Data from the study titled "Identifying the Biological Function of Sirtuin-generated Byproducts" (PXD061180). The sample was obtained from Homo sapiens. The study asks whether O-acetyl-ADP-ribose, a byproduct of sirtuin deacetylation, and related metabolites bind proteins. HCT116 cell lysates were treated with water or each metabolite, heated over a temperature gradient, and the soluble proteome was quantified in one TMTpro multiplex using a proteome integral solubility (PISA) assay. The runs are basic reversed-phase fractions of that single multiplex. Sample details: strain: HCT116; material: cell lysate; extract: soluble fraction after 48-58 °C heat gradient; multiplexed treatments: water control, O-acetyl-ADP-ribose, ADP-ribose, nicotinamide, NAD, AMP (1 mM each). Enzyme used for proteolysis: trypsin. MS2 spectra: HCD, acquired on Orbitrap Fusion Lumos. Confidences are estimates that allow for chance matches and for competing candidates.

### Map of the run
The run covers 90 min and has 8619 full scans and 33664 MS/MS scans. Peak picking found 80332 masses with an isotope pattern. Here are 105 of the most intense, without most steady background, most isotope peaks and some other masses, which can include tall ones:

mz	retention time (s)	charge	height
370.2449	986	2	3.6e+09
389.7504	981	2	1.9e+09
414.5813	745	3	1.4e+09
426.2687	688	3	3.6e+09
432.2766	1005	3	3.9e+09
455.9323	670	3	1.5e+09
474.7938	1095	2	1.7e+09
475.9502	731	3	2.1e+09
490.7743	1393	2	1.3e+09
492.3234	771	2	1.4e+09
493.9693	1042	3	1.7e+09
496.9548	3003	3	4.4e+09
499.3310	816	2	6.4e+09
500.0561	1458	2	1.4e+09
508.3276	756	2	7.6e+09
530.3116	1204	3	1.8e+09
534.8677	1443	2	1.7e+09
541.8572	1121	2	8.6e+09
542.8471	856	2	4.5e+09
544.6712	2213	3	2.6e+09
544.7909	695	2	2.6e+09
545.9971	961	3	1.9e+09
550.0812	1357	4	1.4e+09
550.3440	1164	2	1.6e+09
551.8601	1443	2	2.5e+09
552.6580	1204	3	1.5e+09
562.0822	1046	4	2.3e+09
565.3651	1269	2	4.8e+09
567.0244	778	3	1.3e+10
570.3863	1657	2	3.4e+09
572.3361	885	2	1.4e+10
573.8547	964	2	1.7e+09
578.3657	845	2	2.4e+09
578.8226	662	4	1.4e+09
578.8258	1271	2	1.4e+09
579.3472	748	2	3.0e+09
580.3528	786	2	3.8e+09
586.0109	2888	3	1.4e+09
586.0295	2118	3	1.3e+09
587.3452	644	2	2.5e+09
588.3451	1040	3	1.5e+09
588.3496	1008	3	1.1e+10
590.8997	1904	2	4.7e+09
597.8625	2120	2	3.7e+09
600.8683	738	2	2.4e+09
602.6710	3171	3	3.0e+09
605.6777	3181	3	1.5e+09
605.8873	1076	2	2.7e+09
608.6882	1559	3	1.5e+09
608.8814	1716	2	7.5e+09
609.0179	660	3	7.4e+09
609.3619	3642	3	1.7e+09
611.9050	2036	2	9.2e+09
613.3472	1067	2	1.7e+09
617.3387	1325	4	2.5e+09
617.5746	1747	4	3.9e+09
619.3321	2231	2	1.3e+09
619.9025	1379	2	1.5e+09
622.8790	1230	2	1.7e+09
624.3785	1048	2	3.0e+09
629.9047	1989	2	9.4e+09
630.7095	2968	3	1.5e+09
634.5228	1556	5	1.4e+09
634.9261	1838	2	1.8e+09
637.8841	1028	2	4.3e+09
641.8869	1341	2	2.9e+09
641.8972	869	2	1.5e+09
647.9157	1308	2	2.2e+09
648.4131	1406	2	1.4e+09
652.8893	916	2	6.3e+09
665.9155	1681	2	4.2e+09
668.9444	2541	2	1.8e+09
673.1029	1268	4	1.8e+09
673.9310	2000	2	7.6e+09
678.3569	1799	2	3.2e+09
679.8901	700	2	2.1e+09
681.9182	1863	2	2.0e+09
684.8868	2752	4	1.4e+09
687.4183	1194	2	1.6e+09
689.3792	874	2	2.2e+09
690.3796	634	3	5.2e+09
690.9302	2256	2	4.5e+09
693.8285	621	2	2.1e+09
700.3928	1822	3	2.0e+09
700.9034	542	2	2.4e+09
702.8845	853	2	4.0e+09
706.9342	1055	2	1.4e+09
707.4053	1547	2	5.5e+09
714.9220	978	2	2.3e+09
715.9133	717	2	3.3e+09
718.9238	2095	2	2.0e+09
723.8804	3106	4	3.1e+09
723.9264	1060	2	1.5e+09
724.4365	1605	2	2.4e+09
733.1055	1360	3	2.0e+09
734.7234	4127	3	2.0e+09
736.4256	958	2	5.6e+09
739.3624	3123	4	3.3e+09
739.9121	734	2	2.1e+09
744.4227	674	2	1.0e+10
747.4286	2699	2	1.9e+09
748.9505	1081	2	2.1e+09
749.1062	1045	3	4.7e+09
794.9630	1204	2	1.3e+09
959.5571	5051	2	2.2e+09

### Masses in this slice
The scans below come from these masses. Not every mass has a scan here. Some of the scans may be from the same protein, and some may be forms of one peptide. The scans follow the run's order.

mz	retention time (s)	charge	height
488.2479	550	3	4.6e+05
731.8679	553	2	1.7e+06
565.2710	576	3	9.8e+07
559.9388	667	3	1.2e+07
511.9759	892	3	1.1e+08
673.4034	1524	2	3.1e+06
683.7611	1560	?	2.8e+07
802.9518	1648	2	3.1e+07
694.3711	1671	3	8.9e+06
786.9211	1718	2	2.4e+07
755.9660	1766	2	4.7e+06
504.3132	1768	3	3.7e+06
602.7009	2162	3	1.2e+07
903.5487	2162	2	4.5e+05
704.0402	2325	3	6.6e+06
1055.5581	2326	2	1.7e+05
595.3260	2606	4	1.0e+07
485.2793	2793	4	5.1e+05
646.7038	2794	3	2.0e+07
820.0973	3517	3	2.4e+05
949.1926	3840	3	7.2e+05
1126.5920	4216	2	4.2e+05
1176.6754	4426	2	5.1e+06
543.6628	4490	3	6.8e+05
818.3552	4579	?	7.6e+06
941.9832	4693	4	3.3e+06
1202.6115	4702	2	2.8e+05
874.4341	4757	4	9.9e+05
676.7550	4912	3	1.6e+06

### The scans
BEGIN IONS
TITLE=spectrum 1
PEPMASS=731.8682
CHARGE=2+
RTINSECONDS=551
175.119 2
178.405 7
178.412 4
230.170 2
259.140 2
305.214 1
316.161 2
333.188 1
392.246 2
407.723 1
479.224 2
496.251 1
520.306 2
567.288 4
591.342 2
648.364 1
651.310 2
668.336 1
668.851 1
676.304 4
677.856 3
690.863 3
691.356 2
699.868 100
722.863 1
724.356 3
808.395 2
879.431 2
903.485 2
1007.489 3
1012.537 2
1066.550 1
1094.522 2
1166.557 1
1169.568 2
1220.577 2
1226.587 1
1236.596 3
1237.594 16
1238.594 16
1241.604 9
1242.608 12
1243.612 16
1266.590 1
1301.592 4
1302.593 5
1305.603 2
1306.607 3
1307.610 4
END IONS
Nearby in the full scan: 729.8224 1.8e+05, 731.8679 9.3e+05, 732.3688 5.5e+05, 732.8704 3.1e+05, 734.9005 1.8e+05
Likeliest peptide: [TMTpro]-SQAGM[Oxidation]TAYGTR (90%)
Source protein: Calponin-3 (CNN3, Q15417)
Identified fragments: 175.119 -> y1, 333.188 -> y3, 496.251 -> y4, 567.288 -> y5, 668.336 -> y6, 392.246 -> b1, 520.306 -> b2, 591.342 -> b3, 648.364 -> b4, 259.140 -> y2-NH3, 316.161 -> y3-NH3, 479.224 -> y4-NH3, 651.310 -> y6-NH3, 808.395 -> y8-CH4SO, 879.431 -> y9-CH4SO, 1007.489 -> y10-CH4SO, 903.485 -> b7-CH4SO, 1066.550 -> b8-CH4SO, 1169.568 -> b9-H2O, 699.868 -> parent-CH4SO^2, 722.863 -> parent-H2O^2, 305.214 -> intact tag

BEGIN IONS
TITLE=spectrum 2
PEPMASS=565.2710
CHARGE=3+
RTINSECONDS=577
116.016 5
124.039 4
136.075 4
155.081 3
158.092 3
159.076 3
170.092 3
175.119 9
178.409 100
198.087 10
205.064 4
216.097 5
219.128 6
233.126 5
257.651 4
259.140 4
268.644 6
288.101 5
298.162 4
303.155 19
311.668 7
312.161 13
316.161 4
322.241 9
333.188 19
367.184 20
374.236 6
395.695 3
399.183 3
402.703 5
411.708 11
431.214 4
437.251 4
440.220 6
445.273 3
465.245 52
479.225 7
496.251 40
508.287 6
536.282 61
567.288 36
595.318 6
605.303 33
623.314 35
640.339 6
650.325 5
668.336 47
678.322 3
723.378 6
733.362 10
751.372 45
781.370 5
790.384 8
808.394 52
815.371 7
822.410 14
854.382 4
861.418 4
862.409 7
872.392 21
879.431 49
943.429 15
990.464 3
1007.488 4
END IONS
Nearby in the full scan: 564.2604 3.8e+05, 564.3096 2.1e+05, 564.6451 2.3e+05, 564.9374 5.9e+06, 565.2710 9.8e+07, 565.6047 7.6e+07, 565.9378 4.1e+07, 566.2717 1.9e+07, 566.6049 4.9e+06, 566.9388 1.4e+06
Relative to scan 1, the neutral mass is about 231.07 Da heavier. Shared peaks include scan 1's y1, y3, y4, y5 and y6. Moved by the same mass: scan 1's b1 to 623.314 (b3 here), b2 to 751.372 (b4 here), b3 to 822.410 (b5 here), b4 to 879.431 (b6 here).
Likeliest peptide: [TMTpro]-C[Carbamidomethyl]ASQAGM[Oxidation]TAYGTR (99%)
Source protein: Calponin-3 (CNN3, Q15417)
Identified fragments: 175.119 -> y1, 333.188 -> y3, 496.251 -> y4, 567.288 -> y5, 668.336 -> y6, 815.371 -> y7, 872.392 -> y8, 943.429 -> y9, 465.245 -> b1, 536.282 -> b2, 623.314 -> b3, 751.372 -> b4, 822.410 -> b5, 879.431 -> b6, 158.092 -> y1-NH3, 259.140 -> y2-NH3, 316.161 -> y3-NH3, 479.225 -> y4-NH3, 650.325 -> y6-H2O, 399.183 -> y7-H2O^2, 808.394 -> y8-CH4SO, 854.382 -> y8-H2O, 1007.488 -> y10-CH4SO, 605.303 -> b3-H2O, 733.362 -> b4-H2O, 861.418 -> b6-H2O, 862.409 -> b6-NH3, 437.251 -> a1, 508.287 -> a2, 595.318 -> a3, 723.378 -> a4, 159.076 -> int. AS, 198.087 -> int. SQ-H2O, 205.064 -> int. GM[Oxidation], 216.097 -> int. SQ, 136.075 -> imm(Y)

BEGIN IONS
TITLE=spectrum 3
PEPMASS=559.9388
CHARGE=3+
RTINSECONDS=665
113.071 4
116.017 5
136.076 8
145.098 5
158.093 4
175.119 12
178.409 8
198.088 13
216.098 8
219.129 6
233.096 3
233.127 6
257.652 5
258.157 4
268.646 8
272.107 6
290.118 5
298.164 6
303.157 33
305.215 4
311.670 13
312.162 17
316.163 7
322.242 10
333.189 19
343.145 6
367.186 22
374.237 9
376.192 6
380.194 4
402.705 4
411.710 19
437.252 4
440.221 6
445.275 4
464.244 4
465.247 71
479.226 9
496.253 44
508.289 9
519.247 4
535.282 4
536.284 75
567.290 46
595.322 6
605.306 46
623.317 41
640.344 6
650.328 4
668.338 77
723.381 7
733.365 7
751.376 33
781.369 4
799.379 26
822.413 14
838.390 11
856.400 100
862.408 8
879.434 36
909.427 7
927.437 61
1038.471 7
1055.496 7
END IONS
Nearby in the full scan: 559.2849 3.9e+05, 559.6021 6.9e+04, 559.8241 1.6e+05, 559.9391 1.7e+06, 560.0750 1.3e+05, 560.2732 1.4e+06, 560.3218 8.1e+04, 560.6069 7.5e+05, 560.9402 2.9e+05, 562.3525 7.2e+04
Relative to scan 2, this peptide measures about 16.00 Da lighter. Recurring here: scan 2's b4, b5, b6, y1, y3, y4, y5 and y6. Moved by the same mass: scan 2's y7 to 799.379, y8 to 856.400, y9 to 927.437.
Likeliest peptide: [TMTpro]-C[Carbamidomethyl]ASQAGMTAYGTR (99%)
Source protein: Calponin-3 (CNN3, Q15417)
Identified fragments: 175.119 -> y1, 333.189 -> y3, 496.253 -> y4, 567.290 -> y5, 668.338 -> y6, 799.379 -> y7, 856.400 -> y8, 927.437 -> y9, 1055.496 -> y10, 465.247 -> b1, 536.284 -> b2, 623.317 -> b3, 751.376 -> b4, 822.413 -> b5, 879.434 -> b6, 158.093 -> y1-NH3, 258.157 -> y2-H2O, 316.163 -> y3-NH3, 479.226 -> y4-NH3, 650.328 -> y6-H2O, 781.369 -> y7-H2O, 838.390 -> y8-H2O, 909.427 -> y9-H2O, 1038.471 -> y10-NH3, 519.247 -> y10-H2O^2, 605.306 -> b3-H2O, 733.365 -> b4-H2O, 862.408 -> b6-NH3, 437.252 -> a1, 508.289 -> a2, 595.322 -> a3, 723.381 -> a4, 198.088 -> int. SQ-H2O, 216.098 -> int. SQ, 233.096 -> int. MT, 272.107 -> int. GMT-H2O, 290.118 -> int. GMT, 136.076 -> imm(Y), 305.215 -> intact tag

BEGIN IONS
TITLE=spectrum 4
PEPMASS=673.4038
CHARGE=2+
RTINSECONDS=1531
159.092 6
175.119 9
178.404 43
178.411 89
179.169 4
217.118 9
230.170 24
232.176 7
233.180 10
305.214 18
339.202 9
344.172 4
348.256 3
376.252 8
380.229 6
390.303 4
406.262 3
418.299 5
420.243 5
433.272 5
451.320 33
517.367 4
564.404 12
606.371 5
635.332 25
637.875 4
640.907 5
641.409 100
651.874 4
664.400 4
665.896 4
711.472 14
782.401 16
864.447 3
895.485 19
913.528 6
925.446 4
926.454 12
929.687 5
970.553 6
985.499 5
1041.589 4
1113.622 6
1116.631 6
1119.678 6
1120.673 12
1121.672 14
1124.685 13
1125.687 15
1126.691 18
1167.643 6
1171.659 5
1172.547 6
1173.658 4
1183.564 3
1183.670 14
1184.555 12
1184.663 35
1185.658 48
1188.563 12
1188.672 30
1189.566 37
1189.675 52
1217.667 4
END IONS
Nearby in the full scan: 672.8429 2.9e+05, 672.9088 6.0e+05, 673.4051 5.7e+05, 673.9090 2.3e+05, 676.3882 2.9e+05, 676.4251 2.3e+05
Likeliest peptide: [TMTpro]-AGSDFIK[TMTpro] (98%)
Source protein: Deoxyribose-phosphate aldolase (DERA, Q9Y315)
Identified fragments: 451.320 -> y1, 564.404 -> y2, 711.472 -> y3, 913.528 -> y5, 970.553 -> y6, 376.252 -> b1, 433.272 -> b2, 635.332 -> b4, 782.401 -> b5, 895.485 -> b6, 348.256 -> a1, 664.400 -> parent-H2O^2, 305.214 -> intact tag

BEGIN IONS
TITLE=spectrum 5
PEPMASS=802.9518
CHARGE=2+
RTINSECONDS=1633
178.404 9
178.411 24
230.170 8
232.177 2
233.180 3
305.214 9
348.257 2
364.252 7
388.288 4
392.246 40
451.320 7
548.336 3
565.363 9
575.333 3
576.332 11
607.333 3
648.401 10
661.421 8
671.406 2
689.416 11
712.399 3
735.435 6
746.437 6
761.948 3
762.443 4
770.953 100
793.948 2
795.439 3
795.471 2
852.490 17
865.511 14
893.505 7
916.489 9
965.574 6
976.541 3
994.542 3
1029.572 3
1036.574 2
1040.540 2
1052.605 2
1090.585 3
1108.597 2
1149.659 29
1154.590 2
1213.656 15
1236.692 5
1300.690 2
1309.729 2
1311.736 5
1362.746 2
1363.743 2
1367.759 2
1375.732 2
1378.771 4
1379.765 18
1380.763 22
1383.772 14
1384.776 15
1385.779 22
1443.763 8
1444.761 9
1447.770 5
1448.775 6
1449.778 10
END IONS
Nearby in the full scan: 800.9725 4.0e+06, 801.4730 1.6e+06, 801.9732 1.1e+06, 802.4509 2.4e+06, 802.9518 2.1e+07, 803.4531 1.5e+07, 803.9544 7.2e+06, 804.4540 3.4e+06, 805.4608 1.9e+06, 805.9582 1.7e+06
Likeliest peptide: [TMTpro]-SPSIGFM[Oxidation]NK[TMTpro] (99%)
Source protein: Ubiquitin-conjugating enzyme E2 H (UBE2H, P62256)
Identified fragments: 451.320 -> y1, 565.363 -> y2, 712.399 -> y3, 916.489 -> y5, 1029.572 -> y6, 1213.656 -> y8, 607.333 -> y8^2, 392.246 -> b1, 576.332 -> b3, 689.416 -> b4, 746.437 -> b5, 893.505 -> b6, 1040.540 -> b7, 1154.590 -> b8, 648.401 -> y3-CH4SO, 795.471 -> y4-CH4SO, 852.490 -> y5-CH4SO, 965.574 -> y6-CH4SO, 1052.605 -> y7-CH4SO, 1149.659 -> y8-CH4SO, 575.333 -> y8-CH4SO^2, 671.406 -> b4-H2O, 976.541 -> b7-CH4SO, 1090.585 -> b8-CH4SO, 364.252 -> a1, 548.336 -> a3, 661.421 -> a4, 865.511 -> a6, 770.953 -> parent-CH4SO^2, 793.948 -> parent-H2O^2, 305.214 -> intact tag

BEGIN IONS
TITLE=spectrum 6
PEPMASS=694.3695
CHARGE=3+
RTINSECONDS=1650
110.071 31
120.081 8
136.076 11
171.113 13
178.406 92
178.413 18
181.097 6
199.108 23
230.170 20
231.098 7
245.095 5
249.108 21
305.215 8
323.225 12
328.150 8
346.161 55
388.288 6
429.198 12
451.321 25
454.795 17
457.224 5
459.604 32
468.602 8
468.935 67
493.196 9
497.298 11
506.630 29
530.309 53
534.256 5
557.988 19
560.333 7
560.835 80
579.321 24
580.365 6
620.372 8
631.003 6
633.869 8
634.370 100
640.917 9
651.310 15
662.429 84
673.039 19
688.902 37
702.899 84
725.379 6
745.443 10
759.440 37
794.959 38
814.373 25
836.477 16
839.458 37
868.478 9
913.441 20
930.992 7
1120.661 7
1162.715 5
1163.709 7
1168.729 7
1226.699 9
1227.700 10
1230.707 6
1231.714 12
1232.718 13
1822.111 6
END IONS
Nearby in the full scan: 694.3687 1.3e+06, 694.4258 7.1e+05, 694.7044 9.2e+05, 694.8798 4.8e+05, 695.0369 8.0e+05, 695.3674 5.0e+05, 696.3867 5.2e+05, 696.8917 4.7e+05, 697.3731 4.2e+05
Likeliest peptide: [TMTpro]-GNK[TMTpro]PDFHLAM[Oxidation]PTE (99%)
Source protein: D-aminoacyl-tRNA deacylase 1 (DTD1, Q8TEA8)
Identified fragments: 249.108 -> y2, 346.161 -> y3, 493.196 -> y4, 814.373 -> y7, 454.795 -> b3^2, 1120.661 -> b5, 560.835 -> b5^2, 634.370 -> b6^2, 702.899 -> b7^2, 759.440 -> b8^2, 794.959 -> b9^2, 868.478 -> b10^2, 231.098 -> y2-H2O, 328.150 -> y3-H2O, 429.198 -> y4-CH4SO, 673.039 -> parent-CH4SO^3, 110.071 -> imm(H), 120.081 -> imm(F), 305.215 -> intact tag

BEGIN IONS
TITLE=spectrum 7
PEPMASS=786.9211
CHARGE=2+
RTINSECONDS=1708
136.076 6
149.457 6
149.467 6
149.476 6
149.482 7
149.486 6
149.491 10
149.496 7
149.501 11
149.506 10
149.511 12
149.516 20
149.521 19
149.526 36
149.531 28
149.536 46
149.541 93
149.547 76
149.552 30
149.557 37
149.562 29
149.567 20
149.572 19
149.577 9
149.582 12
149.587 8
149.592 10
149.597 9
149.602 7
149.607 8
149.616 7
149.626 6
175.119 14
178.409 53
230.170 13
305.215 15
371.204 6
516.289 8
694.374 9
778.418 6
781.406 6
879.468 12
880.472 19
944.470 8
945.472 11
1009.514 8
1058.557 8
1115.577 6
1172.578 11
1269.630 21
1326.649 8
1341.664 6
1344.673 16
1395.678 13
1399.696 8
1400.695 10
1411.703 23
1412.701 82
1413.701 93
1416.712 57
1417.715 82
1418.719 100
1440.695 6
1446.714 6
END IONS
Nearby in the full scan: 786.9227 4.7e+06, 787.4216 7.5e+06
Likeliest peptide: [TMTpro]-PYESYIGANVR (80%)
Source protein: Vacuolar protein sorting-associated protein 26A (VPS26A, O75436), if the peptide is right
Identified fragments: 175.119 -> y1, 516.289 -> y5, 879.468 -> y8, 694.374 -> b3, 781.406 -> b4, 944.470 -> b5, 371.204 -> y3-NH3, 136.076 -> imm(Y), 305.215 -> intact tag

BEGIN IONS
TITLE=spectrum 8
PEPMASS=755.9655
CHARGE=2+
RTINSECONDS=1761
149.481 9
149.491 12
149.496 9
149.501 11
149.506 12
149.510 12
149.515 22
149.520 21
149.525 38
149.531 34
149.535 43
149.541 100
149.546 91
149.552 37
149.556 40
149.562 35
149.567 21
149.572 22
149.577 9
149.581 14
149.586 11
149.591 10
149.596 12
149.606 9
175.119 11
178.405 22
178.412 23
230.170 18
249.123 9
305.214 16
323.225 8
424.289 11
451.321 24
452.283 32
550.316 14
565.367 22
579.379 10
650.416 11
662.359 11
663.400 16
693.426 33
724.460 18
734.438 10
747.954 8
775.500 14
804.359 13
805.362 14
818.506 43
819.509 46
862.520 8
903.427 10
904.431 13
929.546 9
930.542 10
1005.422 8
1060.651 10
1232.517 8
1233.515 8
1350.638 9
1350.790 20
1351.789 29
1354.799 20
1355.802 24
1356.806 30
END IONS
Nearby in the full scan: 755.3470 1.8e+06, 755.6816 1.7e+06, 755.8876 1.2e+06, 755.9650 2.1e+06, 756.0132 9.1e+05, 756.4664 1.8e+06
Likeliest peptide: [TMTpro]-FIQPAAQK[TMTpro] (99%)
Source protein: SWI/SNF-related matrix-associated actin-dependent regulator of chromatin subfamily A member 5 (SMARCA5, O60264)
Identified fragments: 451.321 -> y1, 579.379 -> y2, 650.416 -> y3, 818.506 -> y5, 452.283 -> b1, 565.367 -> b2, 693.426 -> b3, 929.546 -> y6-NH3, 424.289 -> a1, 305.214 -> intact tag, 930.542 -> y6-NH3+i

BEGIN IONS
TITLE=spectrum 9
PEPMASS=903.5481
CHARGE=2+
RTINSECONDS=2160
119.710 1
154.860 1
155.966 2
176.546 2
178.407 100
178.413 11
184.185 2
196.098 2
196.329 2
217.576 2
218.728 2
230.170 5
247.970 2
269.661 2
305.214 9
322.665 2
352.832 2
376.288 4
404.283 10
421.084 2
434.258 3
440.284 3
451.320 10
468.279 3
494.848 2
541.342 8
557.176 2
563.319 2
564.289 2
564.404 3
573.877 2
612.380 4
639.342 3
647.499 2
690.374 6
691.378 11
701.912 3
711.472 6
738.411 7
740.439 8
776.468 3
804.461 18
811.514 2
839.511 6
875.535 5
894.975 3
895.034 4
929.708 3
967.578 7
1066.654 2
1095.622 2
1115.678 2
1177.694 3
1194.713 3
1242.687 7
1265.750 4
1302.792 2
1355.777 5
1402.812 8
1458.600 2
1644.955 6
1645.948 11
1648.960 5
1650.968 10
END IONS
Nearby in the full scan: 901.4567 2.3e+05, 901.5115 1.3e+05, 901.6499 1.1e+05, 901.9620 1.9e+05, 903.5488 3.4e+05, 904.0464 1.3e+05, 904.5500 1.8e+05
Likeliest peptide: [TMTpro]-VHAQVQQFLK[TMTpro] (99%)
Source protein: WASH complex subunit 5 (WASHC5, Q12768)
Identified fragments: 451.320 -> y1, 564.404 -> y2, 711.472 -> y3, 1066.654 -> y6, 1194.713 -> y7, 1265.750 -> y8, 1402.812 -> y9, 701.912 -> y9^2, 404.283 -> b1, 541.342 -> b2, 612.380 -> b3, 740.439 -> b4, 839.511 -> b5, 1095.622 -> b7, 1242.687 -> b8, 1355.777 -> b9, 1177.694 -> y7-NH3, 376.288 -> a1, 811.514 -> a5, 895.034 -> parent-NH3^2, 305.214 -> intact tag

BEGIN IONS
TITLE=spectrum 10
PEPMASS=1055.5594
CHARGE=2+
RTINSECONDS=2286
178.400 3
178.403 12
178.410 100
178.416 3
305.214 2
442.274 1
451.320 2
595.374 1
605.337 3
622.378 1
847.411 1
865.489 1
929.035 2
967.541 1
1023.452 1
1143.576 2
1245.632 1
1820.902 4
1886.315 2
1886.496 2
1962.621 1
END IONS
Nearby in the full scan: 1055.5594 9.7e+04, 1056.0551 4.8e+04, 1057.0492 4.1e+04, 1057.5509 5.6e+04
Likeliest peptide: [TMTpro]-HYLFYDGESVSGK[TMTpro] (90%)
Source protein: Vacuolar protein sorting-associated protein 26A (VPS26A, O75436)
Identified fragments: 451.320 -> y1, 595.374 -> y3, 967.541 -> y7, 1245.632 -> y9, 442.274 -> b1, 605.337 -> b2, 865.489 -> b4, 1143.576 -> b6, 305.214 -> intact tag

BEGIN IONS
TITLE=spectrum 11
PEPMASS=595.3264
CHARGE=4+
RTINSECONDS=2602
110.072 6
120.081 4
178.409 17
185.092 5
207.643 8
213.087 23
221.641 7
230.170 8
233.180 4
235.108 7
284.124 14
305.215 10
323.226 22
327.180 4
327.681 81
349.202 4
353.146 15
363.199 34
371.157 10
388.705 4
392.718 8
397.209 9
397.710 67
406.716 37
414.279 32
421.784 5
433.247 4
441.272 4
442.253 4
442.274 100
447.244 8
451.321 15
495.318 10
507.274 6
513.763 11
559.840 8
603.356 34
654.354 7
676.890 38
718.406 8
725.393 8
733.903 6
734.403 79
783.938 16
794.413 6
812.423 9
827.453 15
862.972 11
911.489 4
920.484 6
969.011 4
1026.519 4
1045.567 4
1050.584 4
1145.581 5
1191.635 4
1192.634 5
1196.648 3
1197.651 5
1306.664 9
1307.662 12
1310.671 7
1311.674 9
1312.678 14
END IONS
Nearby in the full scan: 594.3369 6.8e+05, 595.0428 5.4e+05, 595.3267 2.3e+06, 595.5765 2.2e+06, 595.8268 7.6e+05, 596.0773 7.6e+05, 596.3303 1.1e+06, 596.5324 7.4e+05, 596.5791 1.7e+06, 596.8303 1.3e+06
Likeliest peptide: unknown

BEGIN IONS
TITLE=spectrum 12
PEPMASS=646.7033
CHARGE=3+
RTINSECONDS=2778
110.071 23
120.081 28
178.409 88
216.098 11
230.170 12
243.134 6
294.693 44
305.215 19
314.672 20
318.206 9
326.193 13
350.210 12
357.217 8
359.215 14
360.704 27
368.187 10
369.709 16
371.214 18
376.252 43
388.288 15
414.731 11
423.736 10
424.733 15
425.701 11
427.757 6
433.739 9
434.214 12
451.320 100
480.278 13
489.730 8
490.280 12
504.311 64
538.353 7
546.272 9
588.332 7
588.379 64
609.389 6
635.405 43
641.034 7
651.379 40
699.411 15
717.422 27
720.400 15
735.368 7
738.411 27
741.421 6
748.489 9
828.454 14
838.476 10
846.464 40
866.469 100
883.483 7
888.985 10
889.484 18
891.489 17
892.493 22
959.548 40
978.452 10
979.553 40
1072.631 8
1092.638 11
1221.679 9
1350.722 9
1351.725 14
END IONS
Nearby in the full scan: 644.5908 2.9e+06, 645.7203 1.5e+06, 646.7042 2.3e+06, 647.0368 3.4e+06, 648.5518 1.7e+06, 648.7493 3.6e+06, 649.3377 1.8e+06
Likeliest peptide: [TMTpro]-AQFSQILEEHK[TMTpro] (99%)
Source protein: SH3 domain-binding protein 5-like (SH3BP5L, Q7L8J4)
Identified fragments: 451.320 -> y1, 588.379 -> y2, 294.693 -> y2^2, 717.422 -> y3, 359.215 -> y3^2, 846.464 -> y4, 423.736 -> y4^2, 959.548 -> y5, 480.278 -> y5^2, 1072.631 -> y6, 376.252 -> b1, 504.311 -> b2, 651.379 -> b3, 738.411 -> b4, 866.469 -> b5, 979.553 -> b6, 1092.638 -> b7, 1221.679 -> b8, 1350.722 -> b9, 699.411 -> y3-H2O, 350.210 -> y3-H2O^2, 828.454 -> y4-H2O, 414.731 -> y4-H2O^2, 720.400 -> b4-H2O, 838.476 -> a5, 641.034 -> parent-NH3^3, 216.098 -> int. SQ, 243.134 -> int. LE, 110.071 -> imm(H), 120.081 -> imm(F), 305.215 -> intact tag, 1351.725 -> b9+i

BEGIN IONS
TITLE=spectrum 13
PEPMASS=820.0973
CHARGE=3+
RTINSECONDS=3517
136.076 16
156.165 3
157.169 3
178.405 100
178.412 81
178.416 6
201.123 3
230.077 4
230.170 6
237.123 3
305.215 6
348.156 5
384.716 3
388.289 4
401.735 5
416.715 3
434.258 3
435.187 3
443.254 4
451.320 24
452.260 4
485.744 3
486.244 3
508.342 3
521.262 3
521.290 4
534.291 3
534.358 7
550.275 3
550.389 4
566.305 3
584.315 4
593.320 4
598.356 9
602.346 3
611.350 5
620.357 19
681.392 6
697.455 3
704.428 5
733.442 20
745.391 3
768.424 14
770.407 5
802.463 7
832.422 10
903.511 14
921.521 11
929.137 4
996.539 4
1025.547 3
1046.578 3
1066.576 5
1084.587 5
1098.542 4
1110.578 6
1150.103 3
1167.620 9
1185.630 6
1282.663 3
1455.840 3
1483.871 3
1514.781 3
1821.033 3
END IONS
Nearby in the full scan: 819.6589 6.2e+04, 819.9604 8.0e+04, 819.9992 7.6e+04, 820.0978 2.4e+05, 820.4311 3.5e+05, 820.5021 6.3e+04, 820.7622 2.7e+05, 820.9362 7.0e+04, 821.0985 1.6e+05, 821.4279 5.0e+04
Likeliest peptide: [TMTpro]-ESVLSTYTVNDLSM[Oxidation]M[Oxidation]K[TMTpro] (99%)
Source protein: Carnosine N-methyltransferase (CARNMT1, Q8N4J0)
Identified fragments: 451.320 -> y1, 598.356 -> y2, 745.391 -> y3, 832.422 -> y4, 416.715 -> y4^2, 434.258 -> b1, 521.290 -> b2, 620.357 -> b3, 733.442 -> b4, 921.521 -> b6, 1084.587 -> b7, 1185.630 -> b8, 534.358 -> y2-CH4SO, 681.392 -> y3-CH4SO, 768.424 -> y4-CH4SO, 384.716 -> y4-CH4SO^2, 996.539 -> y6-CH4SO, 1110.578 -> y7-CH4SO, 602.346 -> b3-H2O, 802.463 -> b5-H2O, 903.511 -> b6-H2O, 1066.576 -> b7-H2O, 1167.620 -> b8-H2O, 136.076 -> imm(Y), 305.215 -> intact tag

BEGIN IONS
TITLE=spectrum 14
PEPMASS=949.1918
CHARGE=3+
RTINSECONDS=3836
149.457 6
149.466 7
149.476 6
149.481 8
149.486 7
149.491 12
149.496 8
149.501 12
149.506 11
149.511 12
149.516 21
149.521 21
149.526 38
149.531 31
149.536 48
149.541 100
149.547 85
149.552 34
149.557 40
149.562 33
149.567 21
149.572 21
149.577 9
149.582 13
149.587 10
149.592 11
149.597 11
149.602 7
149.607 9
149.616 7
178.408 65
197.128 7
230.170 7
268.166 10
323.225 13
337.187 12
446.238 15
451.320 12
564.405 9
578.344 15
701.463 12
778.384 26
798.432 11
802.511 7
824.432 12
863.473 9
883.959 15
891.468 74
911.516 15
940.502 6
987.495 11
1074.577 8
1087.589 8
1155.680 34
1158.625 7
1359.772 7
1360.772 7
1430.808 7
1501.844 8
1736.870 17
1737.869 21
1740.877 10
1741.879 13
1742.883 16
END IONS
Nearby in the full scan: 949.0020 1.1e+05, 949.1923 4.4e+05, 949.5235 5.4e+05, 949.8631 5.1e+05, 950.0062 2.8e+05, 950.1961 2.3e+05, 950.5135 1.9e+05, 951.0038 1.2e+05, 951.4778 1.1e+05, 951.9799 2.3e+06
Likeliest peptide: [TMTpro]-AAGC[Carbamidomethyl]NIPVASVAAGFPAGQTHLK[TMTpro] (99%)
Source protein: Deoxyribose-phosphate aldolase (DERA, Q9Y315)
Identified fragments: 451.320 -> y1, 564.405 -> y2, 701.463 -> y3, 802.511 -> y4, 1155.680 -> y8, 578.344 -> y8^2, 1359.772 -> y10, 1430.808 -> y11, 1501.844 -> y12, 778.384 -> b5, 891.468 -> b6, 1087.589 -> b8, 1158.625 -> b9, 863.473 -> a6, 1360.772 -> y10+i

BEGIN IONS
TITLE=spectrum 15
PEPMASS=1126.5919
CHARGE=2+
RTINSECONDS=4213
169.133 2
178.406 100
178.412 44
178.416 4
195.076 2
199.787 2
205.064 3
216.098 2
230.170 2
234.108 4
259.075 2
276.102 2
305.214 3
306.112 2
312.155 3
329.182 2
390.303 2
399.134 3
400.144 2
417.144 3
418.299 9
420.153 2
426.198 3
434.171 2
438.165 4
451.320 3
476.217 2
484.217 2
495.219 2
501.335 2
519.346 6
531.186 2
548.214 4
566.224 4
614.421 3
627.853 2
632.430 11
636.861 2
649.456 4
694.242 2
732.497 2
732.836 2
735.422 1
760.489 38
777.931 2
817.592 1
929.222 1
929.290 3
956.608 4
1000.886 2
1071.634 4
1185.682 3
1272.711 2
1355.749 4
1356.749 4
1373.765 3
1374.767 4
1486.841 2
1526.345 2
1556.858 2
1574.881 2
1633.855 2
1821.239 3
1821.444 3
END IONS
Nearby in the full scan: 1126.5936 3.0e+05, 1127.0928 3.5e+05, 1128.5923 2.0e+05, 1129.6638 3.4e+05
Likeliest peptide: [TMTpro]-LTLQPVDNSTISLQM[Oxidation]GTN (99%)
Source protein: Calponin-3 (CNN3, Q15417)
Identified fragments: 234.108 -> y2, 438.165 -> y4, 566.224 -> y5, 418.299 -> b1, 519.346 -> b2, 632.430 -> b3, 760.489 -> b4, 956.608 -> b6, 1071.634 -> b7, 1185.682 -> b8, 1272.711 -> b9, 1373.765 -> b10, 1486.841 -> b11, 216.098 -> y2-H2O, 420.153 -> y4-H2O, 548.214 -> y5-H2O, 501.335 -> b2-H2O, 614.421 -> b3-H2O, 1355.749 -> b10-H2O, 1556.858 -> b12-NH3, 390.303 -> a1, 732.497 -> a4, 306.112 -> int. M[Oxidation]GT, 312.155 -> int. PVD, 329.182 -> int. SLQ, 426.198 -> int. PVDN, 434.171 -> int. QM[Oxidation]GT, 476.217 -> int. SLQM[Oxidation], 305.214 -> intact tag, 1356.749 -> b10-H2O+i, 1374.767 -> b10+i

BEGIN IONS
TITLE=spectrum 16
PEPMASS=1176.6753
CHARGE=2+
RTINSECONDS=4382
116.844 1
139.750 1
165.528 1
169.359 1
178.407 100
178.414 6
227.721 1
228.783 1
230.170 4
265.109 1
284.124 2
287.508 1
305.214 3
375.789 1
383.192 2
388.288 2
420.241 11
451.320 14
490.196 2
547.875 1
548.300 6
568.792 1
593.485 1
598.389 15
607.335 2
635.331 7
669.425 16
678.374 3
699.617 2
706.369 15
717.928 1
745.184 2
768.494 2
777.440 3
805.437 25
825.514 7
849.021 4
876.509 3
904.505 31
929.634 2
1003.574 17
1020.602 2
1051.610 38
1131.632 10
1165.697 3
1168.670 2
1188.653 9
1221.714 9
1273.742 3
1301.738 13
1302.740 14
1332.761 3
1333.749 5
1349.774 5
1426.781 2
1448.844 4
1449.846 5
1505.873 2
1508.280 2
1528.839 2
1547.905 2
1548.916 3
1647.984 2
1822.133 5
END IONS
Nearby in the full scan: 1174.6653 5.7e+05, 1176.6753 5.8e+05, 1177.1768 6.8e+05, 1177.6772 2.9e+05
Likeliest peptide: [TMTpro]-DQSAVVVQGLPEGVAFK[TMTpro] (99%)
Source protein: General transcription factor II-I (GTF2I, P78347)
Identified fragments: 451.320 -> y1, 598.389 -> y2, 669.425 -> y3, 768.494 -> y4, 825.514 -> y5, 1051.610 -> y7, 1221.714 -> y9, 1349.774 -> y10, 1448.844 -> y11, 1547.905 -> y12, 420.241 -> b1, 548.300 -> b2, 635.331 -> b3, 706.369 -> b4, 805.437 -> b5, 904.505 -> b6, 1003.574 -> b7, 1131.632 -> b8, 1188.653 -> b9, 1301.738 -> b10, 607.335 -> a3, 678.374 -> a4, 777.440 -> a5, 876.509 -> a6, 1273.742 -> a10, 284.124 -> int. PEG, 383.192 -> int. PEGV, 305.214 -> intact tag, 1302.740 -> b10+i, 1449.846 -> y11+i, 1548.916 -> y12+i

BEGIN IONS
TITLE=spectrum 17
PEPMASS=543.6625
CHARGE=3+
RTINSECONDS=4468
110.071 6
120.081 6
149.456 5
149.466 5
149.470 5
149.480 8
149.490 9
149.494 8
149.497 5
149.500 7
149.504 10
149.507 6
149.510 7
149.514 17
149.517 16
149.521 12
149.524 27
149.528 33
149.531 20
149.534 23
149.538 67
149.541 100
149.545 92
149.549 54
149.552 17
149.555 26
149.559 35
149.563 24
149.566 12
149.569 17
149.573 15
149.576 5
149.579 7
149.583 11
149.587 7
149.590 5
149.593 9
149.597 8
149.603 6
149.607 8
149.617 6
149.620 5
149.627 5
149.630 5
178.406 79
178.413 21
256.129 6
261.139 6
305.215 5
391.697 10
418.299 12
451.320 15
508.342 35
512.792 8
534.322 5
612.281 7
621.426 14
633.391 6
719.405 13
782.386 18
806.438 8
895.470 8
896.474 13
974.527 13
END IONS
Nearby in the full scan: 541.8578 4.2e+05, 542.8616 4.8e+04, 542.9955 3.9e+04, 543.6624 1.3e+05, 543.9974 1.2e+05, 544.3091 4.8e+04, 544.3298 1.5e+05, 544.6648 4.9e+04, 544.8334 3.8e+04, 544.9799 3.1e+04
Likeliest peptide: [TMTpro]-C[Carbamidomethyl]M[Oxidation]LGLLLGK[TMTpro] (90%)
Source protein: DCN1-like protein 4 (DCUN1D4, Q92564)
Identified fragments: 451.320 -> y1, 508.342 -> y2, 621.426 -> y3, 612.281 -> b2, 782.386 -> b4, 895.470 -> b5, 305.215 -> intact tag

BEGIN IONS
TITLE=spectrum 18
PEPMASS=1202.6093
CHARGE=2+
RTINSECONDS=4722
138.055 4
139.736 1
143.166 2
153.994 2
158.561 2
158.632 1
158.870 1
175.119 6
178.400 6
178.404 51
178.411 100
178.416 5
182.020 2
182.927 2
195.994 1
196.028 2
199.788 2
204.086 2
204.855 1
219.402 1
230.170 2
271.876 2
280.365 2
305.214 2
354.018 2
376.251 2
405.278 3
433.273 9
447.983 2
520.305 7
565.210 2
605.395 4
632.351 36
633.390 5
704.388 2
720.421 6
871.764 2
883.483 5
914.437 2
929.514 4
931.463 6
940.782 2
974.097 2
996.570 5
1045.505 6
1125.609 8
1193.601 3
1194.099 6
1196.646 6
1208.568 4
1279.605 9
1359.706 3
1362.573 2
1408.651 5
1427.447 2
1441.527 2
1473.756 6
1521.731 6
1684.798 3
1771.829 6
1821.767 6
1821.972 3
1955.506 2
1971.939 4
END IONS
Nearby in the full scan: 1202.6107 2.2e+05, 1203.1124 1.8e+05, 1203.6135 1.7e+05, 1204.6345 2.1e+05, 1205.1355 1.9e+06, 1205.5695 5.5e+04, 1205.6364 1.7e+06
Likeliest peptide: [TMTpro]-QSLSYLEAYNPSDGTWLR (99%)
Source protein: Kelch-like ECH-associated protein 1 (KEAP1, Q14145)
Identified fragments: 175.119 -> y1, 632.351 -> y5, 931.463 -> y8, 1045.505 -> y9, 1208.568 -> y10, 1279.605 -> y11, 1408.651 -> y12, 1521.731 -> y13, 1684.798 -> y14, 1771.829 -> y15, 1971.939 -> y17, 433.273 -> b1, 520.305 -> b2, 633.390 -> b3, 720.421 -> b4, 883.483 -> b5, 996.570 -> b6, 1125.609 -> b7, 1196.646 -> b8, 1359.706 -> b9, 1473.756 -> b10, 914.437 -> y8-NH3, 405.278 -> a1, 605.395 -> a3, 1193.601 -> parent-H2O^2, 1194.099 -> parent-NH3^2, 305.214 -> intact tag

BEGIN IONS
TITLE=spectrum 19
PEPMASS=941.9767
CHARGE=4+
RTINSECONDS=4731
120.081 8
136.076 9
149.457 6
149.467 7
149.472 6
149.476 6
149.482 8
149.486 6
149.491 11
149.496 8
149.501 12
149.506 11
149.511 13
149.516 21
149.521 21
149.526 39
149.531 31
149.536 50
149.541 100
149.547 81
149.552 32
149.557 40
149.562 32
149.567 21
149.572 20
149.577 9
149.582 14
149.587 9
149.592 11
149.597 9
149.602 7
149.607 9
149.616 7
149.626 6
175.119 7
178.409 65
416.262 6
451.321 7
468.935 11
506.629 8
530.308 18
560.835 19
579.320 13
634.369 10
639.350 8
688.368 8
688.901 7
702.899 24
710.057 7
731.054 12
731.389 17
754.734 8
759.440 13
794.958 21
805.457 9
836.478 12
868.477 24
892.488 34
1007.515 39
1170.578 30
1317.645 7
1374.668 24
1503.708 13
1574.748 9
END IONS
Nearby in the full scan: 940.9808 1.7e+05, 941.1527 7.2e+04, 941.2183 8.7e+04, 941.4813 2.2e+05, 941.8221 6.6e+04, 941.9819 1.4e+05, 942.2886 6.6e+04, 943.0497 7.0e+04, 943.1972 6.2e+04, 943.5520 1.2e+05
Against scan 6, the neutral mass is about 1683.79 Da heavier. Recurring here: that scan's b5^2, b6^2, b7^2, b8^2, b9^2 and b10^2.
Likeliest peptide: [TMTpro]-GNK[TMTpro]PDFHLAM[Oxidation]PTEQAEGFYN[Deamidated]SFLEQLR (99%)
Source protein: D-aminoacyl-tRNA deacylase 1 (DTD1, Q8TEA8)
Identified fragments: 175.119 -> y1, 416.262 -> y3, 805.457 -> y6, 892.488 -> y7, 1007.515 -> y8, 1170.578 -> y9, 1317.645 -> y10, 1374.668 -> y11, 1503.708 -> y12, 1574.748 -> y13, 560.835 -> b5^2, 634.369 -> b6^2, 702.899 -> b7^2, 468.935 -> b7^3, 759.440 -> b8^2, 506.629 -> b8^3, 794.958 -> b9^2, 530.308 -> b9^3, 868.477 -> b10^2, 579.320 -> b10^3, 688.368 -> b13^3, 731.054 -> b14^3, 754.734 -> b15^3, 120.081 -> imm(F), 136.076 -> imm(Y), 731.389 -> b14^3+i

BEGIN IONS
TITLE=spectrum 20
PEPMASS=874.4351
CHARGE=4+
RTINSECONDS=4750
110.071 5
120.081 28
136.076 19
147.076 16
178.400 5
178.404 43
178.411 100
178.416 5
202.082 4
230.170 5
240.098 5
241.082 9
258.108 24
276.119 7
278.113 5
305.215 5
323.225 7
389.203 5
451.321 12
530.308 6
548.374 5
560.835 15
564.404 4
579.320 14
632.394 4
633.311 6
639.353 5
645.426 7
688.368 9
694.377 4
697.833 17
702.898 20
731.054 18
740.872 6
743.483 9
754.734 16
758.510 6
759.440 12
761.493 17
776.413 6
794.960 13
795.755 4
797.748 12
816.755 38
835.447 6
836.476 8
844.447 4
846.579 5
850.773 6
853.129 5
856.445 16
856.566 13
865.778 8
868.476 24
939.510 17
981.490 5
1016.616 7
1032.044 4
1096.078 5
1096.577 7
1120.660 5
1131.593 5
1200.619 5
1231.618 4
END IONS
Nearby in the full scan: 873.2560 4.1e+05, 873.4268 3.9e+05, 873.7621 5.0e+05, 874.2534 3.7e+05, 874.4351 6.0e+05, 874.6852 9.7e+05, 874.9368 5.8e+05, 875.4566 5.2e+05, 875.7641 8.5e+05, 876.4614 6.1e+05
Against scan 6, this peptide measures about 1413.62 Da heavier. The peaks in common include scan 6's b5, b5^2, b7^2, b8^2, b9^2 and b10^2.
Likeliest peptide: [TMTpro]-GNK[TMTpro]PDFHLAM[Oxidation]PTEQAEGFYNSFLEQ (99%)
Source protein: D-aminoacyl-tRNA deacylase 1 (DTD1, Q8TEA8)
Identified fragments: 147.076 -> y1, 276.119 -> y2, 389.203 -> y3, 1120.660 -> b5, 560.835 -> b5^2, 702.898 -> b7^2, 759.440 -> b8^2, 794.960 -> b9^2, 530.308 -> b9^3, 868.476 -> b10^2, 579.320 -> b10^3, 1032.044 -> b13^2, 688.368 -> b13^3, 1096.078 -> b14^2, 731.054 -> b14^3, 1131.593 -> b15^2, 754.734 -> b15^3, 797.748 -> b16^3, 816.755 -> b17^3, 865.778 -> b18^3, 258.108 -> y2-H2O, 202.082 -> int. NS, 278.113 -> int. YN, 110.071 -> imm(H), 120.081 -> imm(F), 136.076 -> imm(Y), 305.215 -> intact tag, 1096.577 -> b14^2+i

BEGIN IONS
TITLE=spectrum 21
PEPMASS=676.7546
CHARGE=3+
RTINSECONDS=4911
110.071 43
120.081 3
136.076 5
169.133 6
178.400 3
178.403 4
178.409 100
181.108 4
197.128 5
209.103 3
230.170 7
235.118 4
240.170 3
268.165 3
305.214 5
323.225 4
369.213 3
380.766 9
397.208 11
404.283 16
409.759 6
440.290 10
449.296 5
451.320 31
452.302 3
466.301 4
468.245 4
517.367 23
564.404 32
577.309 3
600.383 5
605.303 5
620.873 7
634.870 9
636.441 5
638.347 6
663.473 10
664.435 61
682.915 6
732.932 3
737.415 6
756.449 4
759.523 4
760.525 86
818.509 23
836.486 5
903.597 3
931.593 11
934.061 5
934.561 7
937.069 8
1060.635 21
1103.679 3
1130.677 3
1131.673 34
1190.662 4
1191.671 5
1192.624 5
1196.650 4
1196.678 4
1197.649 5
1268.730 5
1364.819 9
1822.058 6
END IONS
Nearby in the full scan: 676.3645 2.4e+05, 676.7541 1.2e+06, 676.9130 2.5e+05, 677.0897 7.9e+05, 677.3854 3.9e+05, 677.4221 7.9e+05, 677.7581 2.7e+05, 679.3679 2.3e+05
Likeliest peptide: [TMTpro]-VLFPGIEAHPVLK[TMTpro] (99%)
Source protein: Plexin-A3 (PLXNA3, P51805)
Identified fragments: 451.320 -> y1, 564.404 -> y2, 663.473 -> y3, 760.525 -> y4, 380.766 -> y4^2, 449.296 -> y5^2, 1364.819 -> y10, 682.915 -> y10^2, 756.449 -> y11^2, 404.283 -> b1, 517.367 -> b2, 664.435 -> b3, 818.509 -> b5, 931.593 -> b6, 1060.635 -> b7, 1131.673 -> b8, 1268.730 -> b9, 634.870 -> b9^2, 732.932 -> b11^2, 636.441 -> a3, 903.597 -> a6, 1103.679 -> a8, 169.133 -> int. PV-CO, 181.108 -> int. AH-CO, 197.128 -> int. PV, 209.103 -> int. AH, 235.118 -> int. HP, 268.165 -> int. PGI, 397.208 -> int. PGIE, 468.245 -> int. PGIEA, 605.303 -> int. PGIEAH, 110.071 -> imm(H), 120.081 -> imm(F), 305.214 -> intact tag

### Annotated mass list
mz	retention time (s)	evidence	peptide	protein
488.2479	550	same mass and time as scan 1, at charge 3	[TMTpro]-SQAGM[Oxidation]TAYGTR	CNN3
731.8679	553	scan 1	[TMTpro]-SQAGM[Oxidation]TAYGTR	CNN3
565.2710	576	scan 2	[TMTpro]-C[Carbamidomethyl]ASQAGM[Oxidation]TAYGTR	CNN3
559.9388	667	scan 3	[TMTpro]-C[Carbamidomethyl]ASQAGMTAYGTR	CNN3
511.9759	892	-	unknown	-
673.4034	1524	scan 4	[TMTpro]-AGSDFIK[TMTpro]	DERA
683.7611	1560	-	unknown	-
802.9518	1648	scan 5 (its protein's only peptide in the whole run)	[TMTpro]-SPSIGFM[Oxidation]NK[TMTpro]	UBE2H (rests on one peptide)
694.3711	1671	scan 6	[TMTpro]-GNK[TMTpro]PDFHLAM[Oxidation]PTE	DTD1
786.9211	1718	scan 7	[TMTpro]-PYESYIGANVR (uncertain)	VPS26A, if the peptide is right
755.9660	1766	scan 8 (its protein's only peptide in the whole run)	[TMTpro]-FIQPAAQK[TMTpro]	SMARCA5 (rests on one peptide)
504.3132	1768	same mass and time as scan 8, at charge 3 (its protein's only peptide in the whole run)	[TMTpro]-FIQPAAQK[TMTpro]	SMARCA5 (rests on one peptide)
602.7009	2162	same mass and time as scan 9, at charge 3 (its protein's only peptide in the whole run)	[TMTpro]-VHAQVQQFLK[TMTpro]	WASHC5 (rests on one peptide)
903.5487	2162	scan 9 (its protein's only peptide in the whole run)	[TMTpro]-VHAQVQQFLK[TMTpro]	WASHC5 (rests on one peptide)
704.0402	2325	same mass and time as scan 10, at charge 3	[TMTpro]-HYLFYDGESVSGK[TMTpro]	VPS26A
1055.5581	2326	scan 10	[TMTpro]-HYLFYDGESVSGK[TMTpro]	VPS26A
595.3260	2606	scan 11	unknown	-
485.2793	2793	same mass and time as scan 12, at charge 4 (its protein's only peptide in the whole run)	[TMTpro]-AQFSQILEEHK[TMTpro]	SH3BP5L (rests on one peptide)
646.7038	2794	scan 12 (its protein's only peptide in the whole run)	[TMTpro]-AQFSQILEEHK[TMTpro]	SH3BP5L (rests on one peptide)
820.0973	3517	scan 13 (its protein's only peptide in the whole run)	[TMTpro]-ESVLSTYTVNDLSM[Oxidation]M[Oxidation]K[TMTpro]	CARNMT1 (rests on one peptide)
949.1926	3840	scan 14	[TMTpro]-AAGC[Carbamidomethyl]NIPVASVAAGFPAGQTHLK[TMTpro]	DERA
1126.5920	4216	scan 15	[TMTpro]-LTLQPVDNSTISLQM[Oxidation]GTN	CNN3
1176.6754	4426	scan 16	[TMTpro]-DQSAVVVQGLPEGVAFK[TMTpro]	GTF2I
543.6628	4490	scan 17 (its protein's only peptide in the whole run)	[TMTpro]-C[Carbamidomethyl]M[Oxidation]LGLLLGK[TMTpro]	DCUN1D4 (rests on one peptide)
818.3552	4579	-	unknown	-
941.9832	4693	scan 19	[TMTpro]-GNK[TMTpro]PDFHLAM[Oxidation]PTEQAEGFYN[Deamidated]SFLEQLR	DTD1
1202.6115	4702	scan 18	[TMTpro]-QSLSYLEAYNPSDGTWLR	KEAP1
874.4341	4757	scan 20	[TMTpro]-GNK[TMTpro]PDFHLAM[Oxidation]PTEQAEGFYNSFLEQ	DTD1
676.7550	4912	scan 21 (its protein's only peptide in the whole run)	[TMTpro]-VLFPGIEAHPVLK[TMTpro]	PLXNA3 (rests on one peptide)

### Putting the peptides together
- Scans 1, 2, 3 and 15: 3 peptides of Calponin-3 (CNN3, Q15417). These scans cover residues 173-185 and 233-250 of its 329 residues.
- Scans 4 and 14: 2 peptides of Deoxyribose-phosphate aldolase (DERA, Q9Y315). These scans cover residues 115-137 and 212-218 of its 318 residues.
- Scans 6, 19 and 20: 3 peptides of D-aminoacyl-tRNA deacylase 1 (DTD1, Q8TEA8). These scans cover residues 88-114 of its 209 residues.